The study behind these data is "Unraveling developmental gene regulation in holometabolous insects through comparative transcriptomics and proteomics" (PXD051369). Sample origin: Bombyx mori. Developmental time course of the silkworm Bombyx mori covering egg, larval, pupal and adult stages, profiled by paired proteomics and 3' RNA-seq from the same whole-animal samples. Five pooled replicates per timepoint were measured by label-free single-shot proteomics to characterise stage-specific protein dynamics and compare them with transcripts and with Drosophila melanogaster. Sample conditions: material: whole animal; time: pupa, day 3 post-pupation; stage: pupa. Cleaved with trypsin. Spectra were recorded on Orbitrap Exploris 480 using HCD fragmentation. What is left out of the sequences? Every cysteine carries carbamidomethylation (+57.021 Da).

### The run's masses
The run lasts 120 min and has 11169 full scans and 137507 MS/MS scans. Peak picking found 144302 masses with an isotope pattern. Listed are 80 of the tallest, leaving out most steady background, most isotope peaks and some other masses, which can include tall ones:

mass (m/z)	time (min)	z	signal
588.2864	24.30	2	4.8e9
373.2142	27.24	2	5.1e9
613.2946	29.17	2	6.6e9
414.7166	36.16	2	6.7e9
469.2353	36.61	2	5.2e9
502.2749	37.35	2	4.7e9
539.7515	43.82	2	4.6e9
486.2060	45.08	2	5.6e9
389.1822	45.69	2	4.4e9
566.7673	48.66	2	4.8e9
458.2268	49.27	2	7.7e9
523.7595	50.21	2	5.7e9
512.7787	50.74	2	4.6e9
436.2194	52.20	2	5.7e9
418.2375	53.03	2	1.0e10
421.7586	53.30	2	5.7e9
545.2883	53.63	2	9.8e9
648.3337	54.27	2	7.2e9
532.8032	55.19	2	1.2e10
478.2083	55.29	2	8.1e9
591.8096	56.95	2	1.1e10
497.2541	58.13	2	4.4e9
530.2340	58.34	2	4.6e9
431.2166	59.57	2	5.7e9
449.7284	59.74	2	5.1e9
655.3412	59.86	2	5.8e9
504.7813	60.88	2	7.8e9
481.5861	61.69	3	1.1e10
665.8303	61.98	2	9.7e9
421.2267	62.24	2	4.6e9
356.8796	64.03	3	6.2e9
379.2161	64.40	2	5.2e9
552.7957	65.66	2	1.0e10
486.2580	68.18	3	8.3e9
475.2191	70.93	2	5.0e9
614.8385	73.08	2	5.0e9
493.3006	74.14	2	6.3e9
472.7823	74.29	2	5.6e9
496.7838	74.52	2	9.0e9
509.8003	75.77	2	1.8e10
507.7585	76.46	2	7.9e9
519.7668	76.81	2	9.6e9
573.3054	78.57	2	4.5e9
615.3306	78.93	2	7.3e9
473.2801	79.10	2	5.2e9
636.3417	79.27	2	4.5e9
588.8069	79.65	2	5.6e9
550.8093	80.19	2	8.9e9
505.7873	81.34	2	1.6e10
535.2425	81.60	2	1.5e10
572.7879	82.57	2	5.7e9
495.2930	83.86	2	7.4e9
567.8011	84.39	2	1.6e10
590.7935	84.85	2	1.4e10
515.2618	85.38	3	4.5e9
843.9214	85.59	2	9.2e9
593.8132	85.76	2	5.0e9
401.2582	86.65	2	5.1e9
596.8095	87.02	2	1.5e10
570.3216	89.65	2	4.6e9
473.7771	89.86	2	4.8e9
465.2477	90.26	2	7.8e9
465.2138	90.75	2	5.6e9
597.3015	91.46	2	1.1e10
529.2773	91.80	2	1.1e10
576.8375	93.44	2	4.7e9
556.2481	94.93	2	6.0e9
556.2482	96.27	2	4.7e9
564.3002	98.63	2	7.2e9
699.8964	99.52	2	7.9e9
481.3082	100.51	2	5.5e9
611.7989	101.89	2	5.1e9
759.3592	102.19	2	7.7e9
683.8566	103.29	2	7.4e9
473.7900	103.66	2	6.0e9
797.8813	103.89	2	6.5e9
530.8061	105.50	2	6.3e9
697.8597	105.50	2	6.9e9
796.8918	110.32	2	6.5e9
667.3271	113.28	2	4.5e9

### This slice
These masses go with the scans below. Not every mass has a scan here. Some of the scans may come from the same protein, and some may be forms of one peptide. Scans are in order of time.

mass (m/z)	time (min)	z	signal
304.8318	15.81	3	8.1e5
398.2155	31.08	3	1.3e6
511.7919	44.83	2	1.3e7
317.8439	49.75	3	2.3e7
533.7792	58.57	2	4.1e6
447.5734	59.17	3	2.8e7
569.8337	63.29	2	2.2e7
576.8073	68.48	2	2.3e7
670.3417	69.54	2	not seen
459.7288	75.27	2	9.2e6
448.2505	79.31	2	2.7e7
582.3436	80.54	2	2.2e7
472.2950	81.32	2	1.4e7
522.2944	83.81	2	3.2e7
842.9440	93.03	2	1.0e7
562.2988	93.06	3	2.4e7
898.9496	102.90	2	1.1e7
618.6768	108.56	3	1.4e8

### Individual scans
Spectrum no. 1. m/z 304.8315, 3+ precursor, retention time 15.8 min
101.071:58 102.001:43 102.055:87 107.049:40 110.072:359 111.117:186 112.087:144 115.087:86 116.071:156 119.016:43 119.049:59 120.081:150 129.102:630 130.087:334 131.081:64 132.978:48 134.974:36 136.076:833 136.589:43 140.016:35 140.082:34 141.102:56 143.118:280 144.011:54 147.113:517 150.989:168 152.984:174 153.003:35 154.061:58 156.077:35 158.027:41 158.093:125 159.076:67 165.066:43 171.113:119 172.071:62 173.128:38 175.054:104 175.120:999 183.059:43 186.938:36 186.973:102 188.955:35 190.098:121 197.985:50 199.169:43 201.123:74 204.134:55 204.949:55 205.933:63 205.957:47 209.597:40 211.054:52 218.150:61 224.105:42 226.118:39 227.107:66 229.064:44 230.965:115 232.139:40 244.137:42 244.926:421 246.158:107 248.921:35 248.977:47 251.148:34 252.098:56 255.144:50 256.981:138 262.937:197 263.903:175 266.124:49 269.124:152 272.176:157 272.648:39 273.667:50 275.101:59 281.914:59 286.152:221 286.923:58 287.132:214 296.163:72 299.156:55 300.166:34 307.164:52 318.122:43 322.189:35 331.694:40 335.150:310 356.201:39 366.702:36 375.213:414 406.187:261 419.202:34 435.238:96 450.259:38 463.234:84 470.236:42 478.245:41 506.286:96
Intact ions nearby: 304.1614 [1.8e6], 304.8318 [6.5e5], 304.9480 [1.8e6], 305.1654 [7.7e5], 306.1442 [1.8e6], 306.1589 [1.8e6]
Peak assignments: 110.072 = imm(H) | 112.087 = imm(R-NH3) | 136.076 = imm(Y) | 136.589 = y2++ | 158.093 = y1-NH3 | 175.120 = y1 | 255.144 = y2-NH3 | 272.176 = y2 | 299.156 = p-NH3+++ | 331.694 = y5++ | 366.702 = y6-NH3++ | 375.213 = y6++ | 506.286 = y4
Call: YSRPHPR, probability 99%
Protein: Low-density lipoprotein receptor-related protein 1 (A0A8R2R2A7)

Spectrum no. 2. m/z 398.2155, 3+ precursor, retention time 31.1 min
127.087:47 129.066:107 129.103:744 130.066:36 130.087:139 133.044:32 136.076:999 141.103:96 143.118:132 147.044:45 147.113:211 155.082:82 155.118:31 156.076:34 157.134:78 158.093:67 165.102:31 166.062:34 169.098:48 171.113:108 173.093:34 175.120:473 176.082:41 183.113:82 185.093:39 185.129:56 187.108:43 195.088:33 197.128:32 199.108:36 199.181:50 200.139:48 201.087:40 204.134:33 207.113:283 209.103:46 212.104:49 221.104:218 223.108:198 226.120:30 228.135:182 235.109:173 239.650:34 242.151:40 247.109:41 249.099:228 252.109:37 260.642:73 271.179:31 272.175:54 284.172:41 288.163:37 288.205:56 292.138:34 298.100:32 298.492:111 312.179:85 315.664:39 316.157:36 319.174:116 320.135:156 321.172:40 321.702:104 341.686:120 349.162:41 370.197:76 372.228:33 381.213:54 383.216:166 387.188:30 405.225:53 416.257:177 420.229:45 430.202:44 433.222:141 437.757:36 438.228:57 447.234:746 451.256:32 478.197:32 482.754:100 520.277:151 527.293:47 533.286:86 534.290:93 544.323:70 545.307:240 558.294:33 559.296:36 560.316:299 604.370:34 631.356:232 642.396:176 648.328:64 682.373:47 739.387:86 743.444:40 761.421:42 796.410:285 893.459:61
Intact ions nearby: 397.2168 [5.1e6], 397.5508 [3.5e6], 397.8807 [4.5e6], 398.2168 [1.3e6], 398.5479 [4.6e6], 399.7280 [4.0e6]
Peak assignments: 129.066 = b2 | 158.093 = y1-NH3 | 175.120 = y1 | 200.139 = a3 | 212.104 = PGG internal | 226.120 = APG internal | 228.135 = b3 | 242.151 = AVA internal | 252.109 = GGH internal | 271.179 = y2-NH3 | 288.205 = y2 | 341.686 = y6++ | 349.162 = PGGH internal | 370.197 = y7++ | 438.228 = y9-H2O++ | 447.234 = y9++ | 482.754 = y10++ | 527.293 = y5-H2O | 545.307 = y5 | 559.296 = y12-NH3++ | 739.387 = y7 | 796.410 = y8 | 893.459 = y9
Call: GAVAPGGHEGALR as its M+1 isotope, probability 99%
Protein: Low-density lipoprotein receptor-related protein 1 (A0A8R2R2A7)

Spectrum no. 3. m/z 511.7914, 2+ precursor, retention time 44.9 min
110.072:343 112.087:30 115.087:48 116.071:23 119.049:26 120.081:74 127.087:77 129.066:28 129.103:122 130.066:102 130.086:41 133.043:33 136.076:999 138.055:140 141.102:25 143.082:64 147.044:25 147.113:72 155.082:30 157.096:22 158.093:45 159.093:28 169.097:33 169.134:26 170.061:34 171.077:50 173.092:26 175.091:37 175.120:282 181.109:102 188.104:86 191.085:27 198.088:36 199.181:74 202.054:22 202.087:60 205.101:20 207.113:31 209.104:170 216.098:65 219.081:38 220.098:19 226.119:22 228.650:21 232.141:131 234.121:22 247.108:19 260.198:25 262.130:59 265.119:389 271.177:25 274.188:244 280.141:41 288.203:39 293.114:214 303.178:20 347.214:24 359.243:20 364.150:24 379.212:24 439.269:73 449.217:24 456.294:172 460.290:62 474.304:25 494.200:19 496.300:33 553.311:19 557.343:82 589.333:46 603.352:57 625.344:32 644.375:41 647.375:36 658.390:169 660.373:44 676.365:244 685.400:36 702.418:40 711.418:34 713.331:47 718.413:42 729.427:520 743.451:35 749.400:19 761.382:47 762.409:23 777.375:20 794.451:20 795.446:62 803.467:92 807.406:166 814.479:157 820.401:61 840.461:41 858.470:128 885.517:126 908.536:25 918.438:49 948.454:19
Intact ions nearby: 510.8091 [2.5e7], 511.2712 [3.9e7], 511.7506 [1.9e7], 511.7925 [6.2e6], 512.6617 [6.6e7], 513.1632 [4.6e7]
Peak assignments: 110.072 = imm(H) | 112.087 = imm(R-NH3) | 158.093 = y1-NH3 | 175.120 = y1 | 181.109 = a2 | 209.104 = b2 | 262.130 = b3-H2O | 274.188 = y2 | 280.141 = b3 | 379.212 = b4 | 644.375 = y6 | 743.451 = y7 | 749.400 = b8 | 814.479 = y8 | 885.517 = y9
Call: HAAVAALDVR, probability 99%
Protein: Low-density lipoprotein receptor-related protein 1 (A0A8R2R2A7)
Probable second peptide in the scan: NTMSELTAR, 2+, precursor 511.75. Ions: 216.098 = b2 | 460.290 = y4 | 589.333 = y5 | 676.365 = y6 | 807.406 = y7

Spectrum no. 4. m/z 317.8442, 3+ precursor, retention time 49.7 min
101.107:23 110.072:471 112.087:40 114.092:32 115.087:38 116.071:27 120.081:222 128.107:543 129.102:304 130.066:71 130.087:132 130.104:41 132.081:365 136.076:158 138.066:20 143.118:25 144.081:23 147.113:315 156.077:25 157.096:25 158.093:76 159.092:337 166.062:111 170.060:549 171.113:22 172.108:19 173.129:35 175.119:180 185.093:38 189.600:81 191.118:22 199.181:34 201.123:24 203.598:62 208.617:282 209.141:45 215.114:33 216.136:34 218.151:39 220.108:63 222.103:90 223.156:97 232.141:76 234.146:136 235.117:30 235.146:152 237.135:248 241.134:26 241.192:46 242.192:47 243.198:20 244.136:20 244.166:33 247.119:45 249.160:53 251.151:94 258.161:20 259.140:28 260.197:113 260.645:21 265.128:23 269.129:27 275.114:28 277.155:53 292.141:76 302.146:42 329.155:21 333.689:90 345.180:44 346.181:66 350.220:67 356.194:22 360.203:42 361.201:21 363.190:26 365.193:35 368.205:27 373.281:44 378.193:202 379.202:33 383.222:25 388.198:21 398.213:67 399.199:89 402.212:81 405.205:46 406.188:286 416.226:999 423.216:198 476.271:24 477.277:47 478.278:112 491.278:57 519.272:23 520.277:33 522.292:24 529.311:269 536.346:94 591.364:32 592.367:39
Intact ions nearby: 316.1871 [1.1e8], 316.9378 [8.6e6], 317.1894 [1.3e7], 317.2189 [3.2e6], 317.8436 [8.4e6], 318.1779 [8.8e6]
Peak assignments: 110.072 = imm(H) | 112.087 = imm(R-NH3) | 158.093 = y1-NH3 | 159.092 = imm(W) | 175.119 = y1 | 208.617 = y4++ | 215.114 = y2-NH3 | 232.141 = y2 | 258.161 = a2 | 302.146 = y3-NH3 | 333.689 = y6++ | 350.220 = VHL internal | 383.222 = y7++ | 398.213 = y4-H2O | 399.199 = y4-NH3 | 405.205 = b3-H2O | 416.226 = y4 | 423.216 = b3 | 529.311 = y5
Call: WVHLPSGR, probability 99%
Protein: GTP:AMP phosphotransferase, mitochondrial (Adk3, A0A8R1WGD4)

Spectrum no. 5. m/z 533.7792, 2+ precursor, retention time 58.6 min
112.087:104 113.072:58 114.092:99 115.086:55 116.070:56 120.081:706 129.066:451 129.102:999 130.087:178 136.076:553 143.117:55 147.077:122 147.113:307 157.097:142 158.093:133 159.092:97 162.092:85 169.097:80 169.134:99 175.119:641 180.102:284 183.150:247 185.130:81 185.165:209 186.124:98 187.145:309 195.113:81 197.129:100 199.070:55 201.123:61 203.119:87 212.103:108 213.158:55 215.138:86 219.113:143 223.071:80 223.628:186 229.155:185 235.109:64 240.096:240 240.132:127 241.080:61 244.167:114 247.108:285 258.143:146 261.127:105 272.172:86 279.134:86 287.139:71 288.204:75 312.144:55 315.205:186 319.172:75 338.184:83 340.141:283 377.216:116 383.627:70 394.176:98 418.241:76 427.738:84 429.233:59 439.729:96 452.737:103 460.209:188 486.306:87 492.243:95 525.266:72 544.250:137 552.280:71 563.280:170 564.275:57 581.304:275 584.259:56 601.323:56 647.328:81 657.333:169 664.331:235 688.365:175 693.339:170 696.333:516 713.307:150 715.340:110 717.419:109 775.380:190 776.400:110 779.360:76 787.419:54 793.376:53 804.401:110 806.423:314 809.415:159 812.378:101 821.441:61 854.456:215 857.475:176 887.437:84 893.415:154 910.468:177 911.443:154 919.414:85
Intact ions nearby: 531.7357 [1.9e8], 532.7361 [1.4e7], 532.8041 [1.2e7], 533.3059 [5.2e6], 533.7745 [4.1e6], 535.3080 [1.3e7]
Peak assignments: 112.087 = imm(R-NH3) | 129.102 = a2 | 136.076 = imm(Y) | 157.097 = b2 | 158.093 = y1-NH3 | 175.119 = y1 | 240.132 = b3-H2O | 258.143 = b3 | 319.172 = y3 | 418.241 = y4 | 429.233 = VTID internal | 525.266 = p-NH3++ | 564.275 = y5-NH3 | 581.304 = y5 | 696.333 = y6 | 809.415 = y7 | 910.468 = y8
Call: GVTIDYVSGR, probability 99%
Protein: Low-density lipoprotein receptor-related protein 1 (A0A8R2R2A7)

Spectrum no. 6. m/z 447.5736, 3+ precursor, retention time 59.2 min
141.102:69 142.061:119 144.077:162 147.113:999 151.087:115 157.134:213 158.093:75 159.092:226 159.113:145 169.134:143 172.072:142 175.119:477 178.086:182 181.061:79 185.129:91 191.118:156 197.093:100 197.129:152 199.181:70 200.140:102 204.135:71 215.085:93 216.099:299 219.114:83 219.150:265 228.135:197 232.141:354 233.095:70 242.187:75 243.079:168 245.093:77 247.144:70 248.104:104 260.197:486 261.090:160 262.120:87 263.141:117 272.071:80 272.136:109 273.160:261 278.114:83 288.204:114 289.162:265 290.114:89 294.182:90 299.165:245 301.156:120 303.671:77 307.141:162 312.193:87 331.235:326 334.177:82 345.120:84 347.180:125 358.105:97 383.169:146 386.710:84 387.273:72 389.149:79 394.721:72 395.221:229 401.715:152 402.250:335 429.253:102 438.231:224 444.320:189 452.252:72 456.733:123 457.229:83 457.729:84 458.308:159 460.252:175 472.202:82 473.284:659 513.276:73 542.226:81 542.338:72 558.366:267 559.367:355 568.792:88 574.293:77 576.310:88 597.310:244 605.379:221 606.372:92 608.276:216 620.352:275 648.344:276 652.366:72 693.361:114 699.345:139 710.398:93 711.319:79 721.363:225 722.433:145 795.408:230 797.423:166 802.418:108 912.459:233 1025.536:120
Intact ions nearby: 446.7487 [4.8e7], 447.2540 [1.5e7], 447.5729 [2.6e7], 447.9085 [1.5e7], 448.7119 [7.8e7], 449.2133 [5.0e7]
Peak assignments: 158.093 = y1-NH3 | 159.113 = a2 | 175.119 = y1 | 232.141 = y2 | 456.733 = y8++ | 460.252 = y4 | 513.276 = y9++ | 568.792 = y10-NH3++ | 574.293 = b11-H2O++ | 597.310 = y5 | 693.361 = y6-NH3 | 710.398 = y6 | 797.423 = y7 | 912.459 = y8 | 1025.536 = y9
Call: VSQIDSLHLDGR as its M+1 isotope, probability 98%
Protein: Low-density lipoprotein receptor-related protein 1 (A0A8R2R2A7)

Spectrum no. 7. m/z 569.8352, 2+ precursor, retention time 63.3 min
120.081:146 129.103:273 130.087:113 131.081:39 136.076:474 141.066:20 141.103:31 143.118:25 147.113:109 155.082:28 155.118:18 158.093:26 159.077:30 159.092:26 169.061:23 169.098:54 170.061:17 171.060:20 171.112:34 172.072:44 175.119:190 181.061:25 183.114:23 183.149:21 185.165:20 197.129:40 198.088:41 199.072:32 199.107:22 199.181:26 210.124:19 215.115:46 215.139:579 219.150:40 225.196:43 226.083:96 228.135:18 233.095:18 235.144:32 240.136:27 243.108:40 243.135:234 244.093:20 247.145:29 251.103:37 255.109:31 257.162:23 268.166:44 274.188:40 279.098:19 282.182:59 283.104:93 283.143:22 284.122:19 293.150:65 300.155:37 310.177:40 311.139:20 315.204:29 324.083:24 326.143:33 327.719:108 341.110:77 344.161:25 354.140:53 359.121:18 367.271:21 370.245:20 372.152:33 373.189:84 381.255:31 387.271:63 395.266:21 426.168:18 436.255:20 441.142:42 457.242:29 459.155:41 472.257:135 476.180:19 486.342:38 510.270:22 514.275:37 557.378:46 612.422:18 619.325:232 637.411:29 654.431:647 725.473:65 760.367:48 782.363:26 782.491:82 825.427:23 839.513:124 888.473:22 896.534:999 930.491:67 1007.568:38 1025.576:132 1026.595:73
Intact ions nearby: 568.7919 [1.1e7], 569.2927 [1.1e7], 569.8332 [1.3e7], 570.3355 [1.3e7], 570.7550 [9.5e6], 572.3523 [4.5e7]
Peak assignments: 141.103 = AP-CO internal | 143.118 = AV-CO internal | 158.093 = y1-NH3 | 169.098 = AP internal | 171.112 = AV internal | 172.072 = GGG internal | 175.119 = y1 | 215.139 = a2 | 226.083 = EGG-H2O internal | 240.136 = APA internal | 243.108 = GGGA internal | 243.135 = b2 | 244.093 = EGG internal | 257.162 = y2-NH3 | 268.166 = PAV internal | 274.188 = y2 | 283.143 = GGAP internal | 300.155 = b3 | 327.719 = y6++ | 370.245 = y3-NH3 | 387.271 = y3 | 486.342 = y4 | 557.378 = y5 | 637.411 = y6-NH3 | 654.431 = y6 | 725.473 = y7 | 782.491 = y8 | 839.513 = y9 | 896.534 = y10 | 1007.568 = y11-H2O | 1025.576 = y11
Call: LEGGGAPAVLVR, probability 99%
Protein: Low-density lipoprotein receptor-related protein 1 (A0A8R2R2A7)

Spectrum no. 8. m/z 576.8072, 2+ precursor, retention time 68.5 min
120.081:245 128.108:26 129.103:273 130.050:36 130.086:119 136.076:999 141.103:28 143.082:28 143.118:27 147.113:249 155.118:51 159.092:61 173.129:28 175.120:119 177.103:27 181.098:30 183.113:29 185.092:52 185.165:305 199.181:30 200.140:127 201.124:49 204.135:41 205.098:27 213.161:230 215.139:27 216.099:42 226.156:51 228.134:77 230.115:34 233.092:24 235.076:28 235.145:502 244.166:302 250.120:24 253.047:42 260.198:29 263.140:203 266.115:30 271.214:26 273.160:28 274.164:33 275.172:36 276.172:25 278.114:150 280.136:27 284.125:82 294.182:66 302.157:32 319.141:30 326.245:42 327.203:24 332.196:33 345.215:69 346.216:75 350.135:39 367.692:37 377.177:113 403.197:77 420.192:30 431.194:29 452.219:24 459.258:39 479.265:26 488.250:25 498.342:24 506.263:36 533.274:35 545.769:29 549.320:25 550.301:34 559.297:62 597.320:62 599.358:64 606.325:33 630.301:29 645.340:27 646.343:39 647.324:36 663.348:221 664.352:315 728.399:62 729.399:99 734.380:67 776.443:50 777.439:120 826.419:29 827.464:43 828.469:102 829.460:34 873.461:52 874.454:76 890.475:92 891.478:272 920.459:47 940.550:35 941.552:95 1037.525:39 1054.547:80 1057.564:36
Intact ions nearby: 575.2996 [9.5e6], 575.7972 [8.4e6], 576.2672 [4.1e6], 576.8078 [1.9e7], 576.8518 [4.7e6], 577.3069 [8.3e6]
Peak assignments: 120.081 = imm(F) | 129.103 = y1-H2O | 130.086 = y1-NH3 | 136.076 = imm(Y) | 147.113 = y1 | 226.156 = y2-H2O | 235.145 = a2 | 244.166 = y2 | 263.140 = b2 | 319.141 = GFN internal | 327.203 = y3-H2O | 345.215 = y3 | 420.192 = GFNT internal | 459.258 = y4 | 606.325 = y5 | 645.340 = y6-H2O | 663.348 = y6 | 890.475 = y8
Call: VYNIGFNTPK, probability 99%
Protein: GTP:AMP phosphotransferase, mitochondrial (Adk3, A0A8R1WGD4)
Probable second peptide in the scan: VIIVEGPVAAGK, 2+, precursor 576.85. Ions: 204.135 = y2 | 213.161 = b2 | 275.172 = y3 | 326.245 = b3 | 599.358 = y7 | 728.399 = y8 | 827.464 = y9 | 940.550 = y10

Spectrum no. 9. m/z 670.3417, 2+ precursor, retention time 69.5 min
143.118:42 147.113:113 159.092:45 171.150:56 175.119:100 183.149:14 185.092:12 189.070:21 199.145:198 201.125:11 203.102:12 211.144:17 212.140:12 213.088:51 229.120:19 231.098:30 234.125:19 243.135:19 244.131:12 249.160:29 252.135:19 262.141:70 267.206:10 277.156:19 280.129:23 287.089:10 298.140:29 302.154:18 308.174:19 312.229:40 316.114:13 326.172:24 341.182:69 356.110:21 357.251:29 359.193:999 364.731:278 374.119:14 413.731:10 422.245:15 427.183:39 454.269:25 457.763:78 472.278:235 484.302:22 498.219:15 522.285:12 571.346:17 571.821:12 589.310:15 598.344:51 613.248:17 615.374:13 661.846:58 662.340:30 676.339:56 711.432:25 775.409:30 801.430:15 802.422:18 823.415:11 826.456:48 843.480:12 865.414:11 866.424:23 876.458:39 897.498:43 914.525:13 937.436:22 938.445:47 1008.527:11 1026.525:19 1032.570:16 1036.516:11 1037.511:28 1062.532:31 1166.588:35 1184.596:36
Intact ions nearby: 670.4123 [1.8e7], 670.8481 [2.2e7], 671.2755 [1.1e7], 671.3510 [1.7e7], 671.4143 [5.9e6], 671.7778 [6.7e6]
Peak assignments: 159.092 = imm(W) | 175.119 = y1 | 249.160 = a2 | 277.156 = b2 | 589.310 = y7 | 676.339 = y8 | 775.409 = y9 | 876.458 = y10 | 1036.516 = b10 | 1037.511 = b10 isotope | 1062.532 = y11
Call: IYWTVSGTGAGAR as its M+1 isotope, probability 80% / anything else, probability 20%
Protein: Low-density lipoprotein receptor-related protein 1 (A0A8R2R2A7), if the peptide is right

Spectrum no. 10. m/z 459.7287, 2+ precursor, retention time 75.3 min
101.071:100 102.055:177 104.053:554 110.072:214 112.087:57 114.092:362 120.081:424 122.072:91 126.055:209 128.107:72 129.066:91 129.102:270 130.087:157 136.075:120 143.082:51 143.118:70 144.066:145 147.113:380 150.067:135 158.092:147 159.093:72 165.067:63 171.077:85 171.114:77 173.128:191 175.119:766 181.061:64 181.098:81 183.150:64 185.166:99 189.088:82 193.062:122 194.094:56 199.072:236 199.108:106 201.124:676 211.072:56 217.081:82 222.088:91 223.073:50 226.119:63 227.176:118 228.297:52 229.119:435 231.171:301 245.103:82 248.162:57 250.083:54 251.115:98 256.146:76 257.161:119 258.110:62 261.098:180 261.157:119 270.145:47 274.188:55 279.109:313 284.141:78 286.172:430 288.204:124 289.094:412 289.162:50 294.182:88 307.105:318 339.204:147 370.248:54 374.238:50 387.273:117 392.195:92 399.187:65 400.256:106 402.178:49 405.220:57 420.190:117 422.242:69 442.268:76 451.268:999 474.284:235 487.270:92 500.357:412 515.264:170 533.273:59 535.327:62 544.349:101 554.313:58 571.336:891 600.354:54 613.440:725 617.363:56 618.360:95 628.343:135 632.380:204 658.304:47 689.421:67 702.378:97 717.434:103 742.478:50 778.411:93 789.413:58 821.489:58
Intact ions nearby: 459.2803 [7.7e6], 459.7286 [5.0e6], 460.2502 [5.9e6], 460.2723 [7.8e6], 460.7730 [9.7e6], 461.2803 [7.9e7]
Peak assignments: 102.055 = a1 | 104.053 = imm(M) | 112.087 = imm(R-NH3) | 158.092 = y1-NH3 | 159.093 = imm(W) | 175.119 = y1 | 189.088 = a2 | 199.072 = b2-H2O | 217.081 = b2 | 286.172 = y4++ | 288.204 = y2 | 474.284 = y3 | 554.313 = y4-NH3 | 571.336 = y4 | 702.378 = y5 | 789.413 = y6
Call: ESMPWLR, probability 95%
Protein: Low-density lipoprotein receptor-related protein 1 (A0A8R2R2A7)

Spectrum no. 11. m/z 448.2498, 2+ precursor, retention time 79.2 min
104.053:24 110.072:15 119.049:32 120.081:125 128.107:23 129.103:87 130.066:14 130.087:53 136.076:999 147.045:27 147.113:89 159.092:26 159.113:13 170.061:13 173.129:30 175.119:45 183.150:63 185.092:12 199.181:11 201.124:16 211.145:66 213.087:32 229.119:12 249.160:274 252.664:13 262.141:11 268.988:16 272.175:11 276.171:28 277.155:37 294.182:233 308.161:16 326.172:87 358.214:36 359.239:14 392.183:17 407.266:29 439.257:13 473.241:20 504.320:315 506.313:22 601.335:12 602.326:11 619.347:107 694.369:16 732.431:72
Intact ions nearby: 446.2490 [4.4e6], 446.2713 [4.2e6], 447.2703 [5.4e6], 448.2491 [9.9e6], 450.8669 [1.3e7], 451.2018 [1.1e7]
Peak assignments: 120.081 = imm(F) | 129.103 = y1-H2O | 130.087 = y1-NH3 | 136.076 = imm(Y) | 147.113 = y1 | 183.150 = PI-CO internal | 185.092 = DP-CO internal | 201.124 = LD-CO internal | 211.145 = PI internal | 213.087 = DP internal | 229.119 = LD internal | 249.160 = a2 | 252.664 = y4++ | 276.171 = y2-H2O | 277.155 = b2 | 294.182 = y2 | 326.172 = LDP internal | 358.214 = PIF internal | 392.183 = b3 | 407.266 = y3 | 439.257 = LDPI internal | 473.241 = DPIF internal | 504.320 = y4 | 601.335 = y5-H2O | 602.326 = b5 | 619.347 = y5 | 732.431 = y6
Call: YLDPIFK, probability 99%
Protein: GTP:AMP phosphotransferase, mitochondrial (Adk3, A0A8R1WGD4)

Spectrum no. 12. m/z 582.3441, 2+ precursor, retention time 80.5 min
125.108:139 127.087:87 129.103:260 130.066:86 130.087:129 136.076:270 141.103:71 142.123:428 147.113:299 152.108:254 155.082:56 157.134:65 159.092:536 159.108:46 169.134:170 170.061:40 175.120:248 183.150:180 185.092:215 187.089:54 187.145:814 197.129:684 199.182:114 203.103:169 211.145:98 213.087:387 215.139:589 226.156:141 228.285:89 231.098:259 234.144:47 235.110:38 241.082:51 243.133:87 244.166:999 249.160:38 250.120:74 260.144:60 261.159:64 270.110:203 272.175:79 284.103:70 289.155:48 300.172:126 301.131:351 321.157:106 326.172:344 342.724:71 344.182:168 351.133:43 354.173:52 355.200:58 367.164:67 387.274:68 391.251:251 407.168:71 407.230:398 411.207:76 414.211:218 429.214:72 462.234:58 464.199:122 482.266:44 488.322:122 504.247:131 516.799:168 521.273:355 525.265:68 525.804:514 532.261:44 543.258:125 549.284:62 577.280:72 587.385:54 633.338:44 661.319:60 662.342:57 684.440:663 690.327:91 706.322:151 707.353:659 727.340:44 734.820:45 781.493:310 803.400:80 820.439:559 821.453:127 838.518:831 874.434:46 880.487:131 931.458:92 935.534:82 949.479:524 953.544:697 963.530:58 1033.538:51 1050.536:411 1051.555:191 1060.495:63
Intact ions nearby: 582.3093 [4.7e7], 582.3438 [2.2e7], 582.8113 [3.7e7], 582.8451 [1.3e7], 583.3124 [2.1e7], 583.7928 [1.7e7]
Peak assignments: 175.120 = y1 | 183.150 = a2 | 211.145 = b2 | 270.110 = PDG internal | 326.172 = b3 | 342.724 = y6++ | 367.164 = PDGP internal | 387.274 = y3 | 391.251 = y7++ | 462.234 = b5-H2O | 488.322 = y4 | 516.799 = y10-H2O++ | 525.804 = y10++ | 587.385 = y5 | 684.440 = y6 | 781.493 = y7 | 838.518 = y8 | 935.534 = y9-H2O | 953.544 = y9
Call: LPDGPPVTVLR, probability 99%
Protein: Low-density lipoprotein receptor-related protein 1 (A0A8R2R2A7)
Probable second peptide in the scan: LTELWNYPK, 2+, precursor 582.31. Ions: 147.113 = y1 | 215.139 = b2 | 244.166 = y2 | 344.182 = b3 | 407.230 = y3 | 521.273 = y4 | 707.353 = y5 | 820.439 = y6 | 949.479 = y7 | 1050.536 = y8

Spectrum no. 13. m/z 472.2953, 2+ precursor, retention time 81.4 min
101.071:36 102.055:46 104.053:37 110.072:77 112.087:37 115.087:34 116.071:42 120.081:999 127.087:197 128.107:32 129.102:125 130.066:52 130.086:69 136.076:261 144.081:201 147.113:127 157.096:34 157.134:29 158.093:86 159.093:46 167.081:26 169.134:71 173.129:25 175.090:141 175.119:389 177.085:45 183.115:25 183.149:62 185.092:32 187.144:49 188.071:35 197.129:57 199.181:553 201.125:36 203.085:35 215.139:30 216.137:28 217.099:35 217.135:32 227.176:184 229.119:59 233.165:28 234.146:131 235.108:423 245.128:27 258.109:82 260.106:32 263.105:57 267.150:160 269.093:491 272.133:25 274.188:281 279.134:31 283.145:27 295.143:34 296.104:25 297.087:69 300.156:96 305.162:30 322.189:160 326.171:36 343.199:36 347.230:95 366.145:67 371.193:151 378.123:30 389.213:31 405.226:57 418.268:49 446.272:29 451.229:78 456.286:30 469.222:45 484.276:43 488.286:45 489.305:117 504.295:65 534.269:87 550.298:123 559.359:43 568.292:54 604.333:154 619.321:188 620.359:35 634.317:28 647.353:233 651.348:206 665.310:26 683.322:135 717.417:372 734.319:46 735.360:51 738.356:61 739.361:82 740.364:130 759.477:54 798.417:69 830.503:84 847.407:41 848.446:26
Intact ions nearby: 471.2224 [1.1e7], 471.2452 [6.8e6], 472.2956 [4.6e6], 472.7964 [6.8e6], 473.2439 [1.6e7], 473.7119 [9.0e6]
Peak assignments: 129.102 = y1-H2O | 130.086 = y1-NH3 | 147.113 = y1 | 199.181 = a2 | 201.125 = y4-NH3++ | 216.137 = y2-H2O | 227.176 = b2 | 234.146 = y2 | 347.230 = y3 | 418.268 = y4 | 489.305 = y5 | 604.333 = y6 | 717.417 = y7 | 830.503 = y8
Call: LLLDAALSK, probability 99%
Protein: Low-density lipoprotein receptor-related protein 1 (A0A8R2R2A7)

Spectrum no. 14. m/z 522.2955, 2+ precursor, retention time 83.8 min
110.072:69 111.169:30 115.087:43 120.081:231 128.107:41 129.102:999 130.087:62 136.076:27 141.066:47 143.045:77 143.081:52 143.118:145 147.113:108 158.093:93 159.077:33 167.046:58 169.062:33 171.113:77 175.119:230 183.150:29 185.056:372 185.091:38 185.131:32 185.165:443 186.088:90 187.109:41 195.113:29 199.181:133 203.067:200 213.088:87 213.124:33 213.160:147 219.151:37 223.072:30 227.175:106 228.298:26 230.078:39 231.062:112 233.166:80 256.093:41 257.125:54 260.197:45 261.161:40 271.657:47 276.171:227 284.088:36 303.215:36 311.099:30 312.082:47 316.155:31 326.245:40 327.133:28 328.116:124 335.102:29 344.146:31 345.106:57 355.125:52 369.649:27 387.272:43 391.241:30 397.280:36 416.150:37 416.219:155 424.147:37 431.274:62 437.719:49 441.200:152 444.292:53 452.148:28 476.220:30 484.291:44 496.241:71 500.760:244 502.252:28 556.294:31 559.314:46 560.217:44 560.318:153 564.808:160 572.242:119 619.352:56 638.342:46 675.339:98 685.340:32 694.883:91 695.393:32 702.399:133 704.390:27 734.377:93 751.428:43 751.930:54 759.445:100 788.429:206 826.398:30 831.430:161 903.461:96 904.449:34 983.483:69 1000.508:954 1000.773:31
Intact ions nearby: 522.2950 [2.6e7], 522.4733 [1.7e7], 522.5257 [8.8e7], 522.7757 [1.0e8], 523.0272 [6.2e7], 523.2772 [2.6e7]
Peak assignments: 129.102 = y1-H2O | 130.087 = y1-NH3 | 147.113 = y1 | 185.165 = a2 | 213.160 = b2 | 260.197 = y2 | 391.241 = y3 | 416.219 = y7++ | 619.352 = y5 | 734.377 = y6 | 831.430 = y7
Call: LVPDDLMIK, probability 90%
Protein: GTP:AMP phosphotransferase, mitochondrial (Adk3, A0A8R1WGD4)

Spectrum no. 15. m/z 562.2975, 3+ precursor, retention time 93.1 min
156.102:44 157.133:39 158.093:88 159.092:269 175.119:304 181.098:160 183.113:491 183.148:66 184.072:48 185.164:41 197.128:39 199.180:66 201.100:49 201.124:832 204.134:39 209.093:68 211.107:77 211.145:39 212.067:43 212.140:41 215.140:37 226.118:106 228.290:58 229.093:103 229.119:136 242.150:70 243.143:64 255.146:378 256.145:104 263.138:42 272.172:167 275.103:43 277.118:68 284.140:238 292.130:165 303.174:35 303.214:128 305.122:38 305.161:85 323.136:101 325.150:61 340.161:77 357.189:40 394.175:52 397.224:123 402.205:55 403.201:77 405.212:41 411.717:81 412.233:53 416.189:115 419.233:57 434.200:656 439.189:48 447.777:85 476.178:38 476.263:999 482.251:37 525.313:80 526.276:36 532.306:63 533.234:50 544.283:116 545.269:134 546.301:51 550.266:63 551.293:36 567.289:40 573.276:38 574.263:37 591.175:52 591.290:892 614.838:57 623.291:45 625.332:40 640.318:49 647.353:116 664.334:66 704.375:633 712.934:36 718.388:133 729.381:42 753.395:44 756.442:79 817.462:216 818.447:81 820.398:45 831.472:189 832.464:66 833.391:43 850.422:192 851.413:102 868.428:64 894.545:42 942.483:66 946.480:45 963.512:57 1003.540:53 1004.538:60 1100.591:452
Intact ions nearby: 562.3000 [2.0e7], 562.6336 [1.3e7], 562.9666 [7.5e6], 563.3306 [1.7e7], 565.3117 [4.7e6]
Peak assignments: 158.093 = y1-NH3 | 159.092 = imm(W) | 175.119 = y1 | 201.100 = NN-CO internal | 201.124 = a2 | 211.107 = b2-H2O | 229.093 = NN internal | 229.119 = b2 | 243.143 = NK internal | 255.146 = y2-NH3 | 256.145 = PW-CO internal | 272.172 = y2 | 284.140 = PW internal | 325.150 = b3-H2O | 357.189 = NNK internal | 397.224 = PWL internal | 412.233 = KPW internal | 476.263 = y4 | 526.276 = NKPW internal | 567.289 = b5-H2O | 573.276 = y5-H2O | 574.263 = y5-NH3 | 591.290 = y5 | 625.332 = PWLLD internal | 704.375 = y6 | 817.462 = y7 | 850.422 = b7-H2O | 851.413 = b7-NH3 | 868.428 = b7 | 963.512 = b8-H2O | 1003.540 = y8 | 1004.538 = y8 isotope | 1100.591 = y9
Call: EVNNKPWLLDGFPR, probability 99%
Protein: GTP:AMP phosphotransferase, mitochondrial (Adk3, A0A8R1WGD4)

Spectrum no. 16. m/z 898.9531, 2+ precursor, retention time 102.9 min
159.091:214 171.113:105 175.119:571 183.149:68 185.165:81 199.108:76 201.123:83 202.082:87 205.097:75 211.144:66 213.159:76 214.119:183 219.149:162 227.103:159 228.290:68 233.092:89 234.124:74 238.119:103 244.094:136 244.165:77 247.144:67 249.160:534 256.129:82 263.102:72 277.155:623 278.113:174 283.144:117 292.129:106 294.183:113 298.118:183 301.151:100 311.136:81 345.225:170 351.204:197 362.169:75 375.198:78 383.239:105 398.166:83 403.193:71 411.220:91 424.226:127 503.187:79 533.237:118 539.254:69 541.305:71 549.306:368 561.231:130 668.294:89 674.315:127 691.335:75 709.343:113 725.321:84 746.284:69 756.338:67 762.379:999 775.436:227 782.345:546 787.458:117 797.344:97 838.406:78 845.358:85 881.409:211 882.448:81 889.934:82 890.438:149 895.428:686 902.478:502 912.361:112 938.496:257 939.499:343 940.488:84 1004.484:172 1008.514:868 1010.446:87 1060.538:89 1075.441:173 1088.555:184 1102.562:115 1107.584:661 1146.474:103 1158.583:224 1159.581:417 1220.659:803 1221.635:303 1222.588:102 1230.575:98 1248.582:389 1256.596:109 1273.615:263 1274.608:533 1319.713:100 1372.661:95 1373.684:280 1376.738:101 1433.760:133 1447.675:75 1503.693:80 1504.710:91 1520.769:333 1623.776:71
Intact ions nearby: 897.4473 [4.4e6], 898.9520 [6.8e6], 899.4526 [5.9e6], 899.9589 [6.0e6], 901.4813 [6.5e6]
Peak assignments: 175.119 = y1 | 249.160 = a2 | 277.155 = b2 | 424.226 = b3 | 775.436 = y7 | 889.934 = p-NH3++ | 890.438 = p-NH3++ isotope | 938.496 = y8 | 939.499 = y8 isotope | 1158.583 = y10 | 1159.581 = y10 isotope | 1256.596 = y11-NH3 | 1273.615 = y11 | 1274.608 = b11-H2O | 1372.661 = y12 | 1504.710 = b13-H2O
Call: LYFVDGYYGTLETVR as its M+1 isotope, probability 99%
Protein: Low-density lipoprotein receptor-related protein 1 (A0A8R2R2A7)

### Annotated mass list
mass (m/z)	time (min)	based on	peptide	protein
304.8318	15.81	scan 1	YSRPHPR	Low-density lipoprotein receptor-related protein 1 (A0A8R2R2A7)
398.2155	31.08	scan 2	GAVAPGGHEGALR as its M+1 isotope	Low-density lipoprotein receptor-related protein 1 (A0A8R2R2A7)
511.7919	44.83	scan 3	HAAVAALDVR	Low-density lipoprotein receptor-related protein 1 (A0A8R2R2A7)
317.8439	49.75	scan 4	WVHLPSGR	Adk3
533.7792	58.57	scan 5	GVTIDYVSGR	Low-density lipoprotein receptor-related protein 1 (A0A8R2R2A7)
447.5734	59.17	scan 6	VSQIDSLHLDGR as its M+1 isotope	Low-density lipoprotein receptor-related protein 1 (A0A8R2R2A7)
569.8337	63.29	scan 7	LEGGGAPAVLVR	Low-density lipoprotein receptor-related protein 1 (A0A8R2R2A7)
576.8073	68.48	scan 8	VYNIGFNTPK	Adk3
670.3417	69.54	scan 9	IYWTVSGTGAGAR as its M+1 isotope (uncertain)	Low-density lipoprotein receptor-related protein 1 (A0A8R2R2A7), if the peptide is right
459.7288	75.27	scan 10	ESMPWLR	Low-density lipoprotein receptor-related protein 1 (A0A8R2R2A7)
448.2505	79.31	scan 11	YLDPIFK	Adk3
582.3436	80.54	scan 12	LPDGPPVTVLR	Low-density lipoprotein receptor-related protein 1 (A0A8R2R2A7)
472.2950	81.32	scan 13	LLLDAALSK	Low-density lipoprotein receptor-related protein 1 (A0A8R2R2A7)
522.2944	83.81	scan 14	LVPDDLMIK	Adk3
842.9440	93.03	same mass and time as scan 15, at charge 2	EVNNKPWLLDGFPR	Adk3
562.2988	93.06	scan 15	EVNNKPWLLDGFPR	Adk3
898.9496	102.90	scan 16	LYFVDGYYGTLETVR as its M+1 isotope	Low-density lipoprotein receptor-related protein 1 (A0A8R2R2A7)
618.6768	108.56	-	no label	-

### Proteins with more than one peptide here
- Scans 1, 2, 3, 5, 6, 7, 10, 12, 13 and 16: 10 peptides of Low-density lipoprotein receptor-related protein 1 (A0A8R2R2A7). These scans cover residues 309-318, 401-409, 527-533, 709-720, 2242-2253, 2339-2349, 3256-3262, 3944-3953, 3969-3981 and 4057-4071 of its 4647 residues. Scan 9 may belong here too.
- Scans 4, 8, 11, 14 and 15: 5 peptides of GTP:AMP phosphotransferase, mitochondrial (Adk3, A0A8R1WGD4). These scans cover residues 65-73, 81-94, 129-146 and 211-217 of its 217 residues.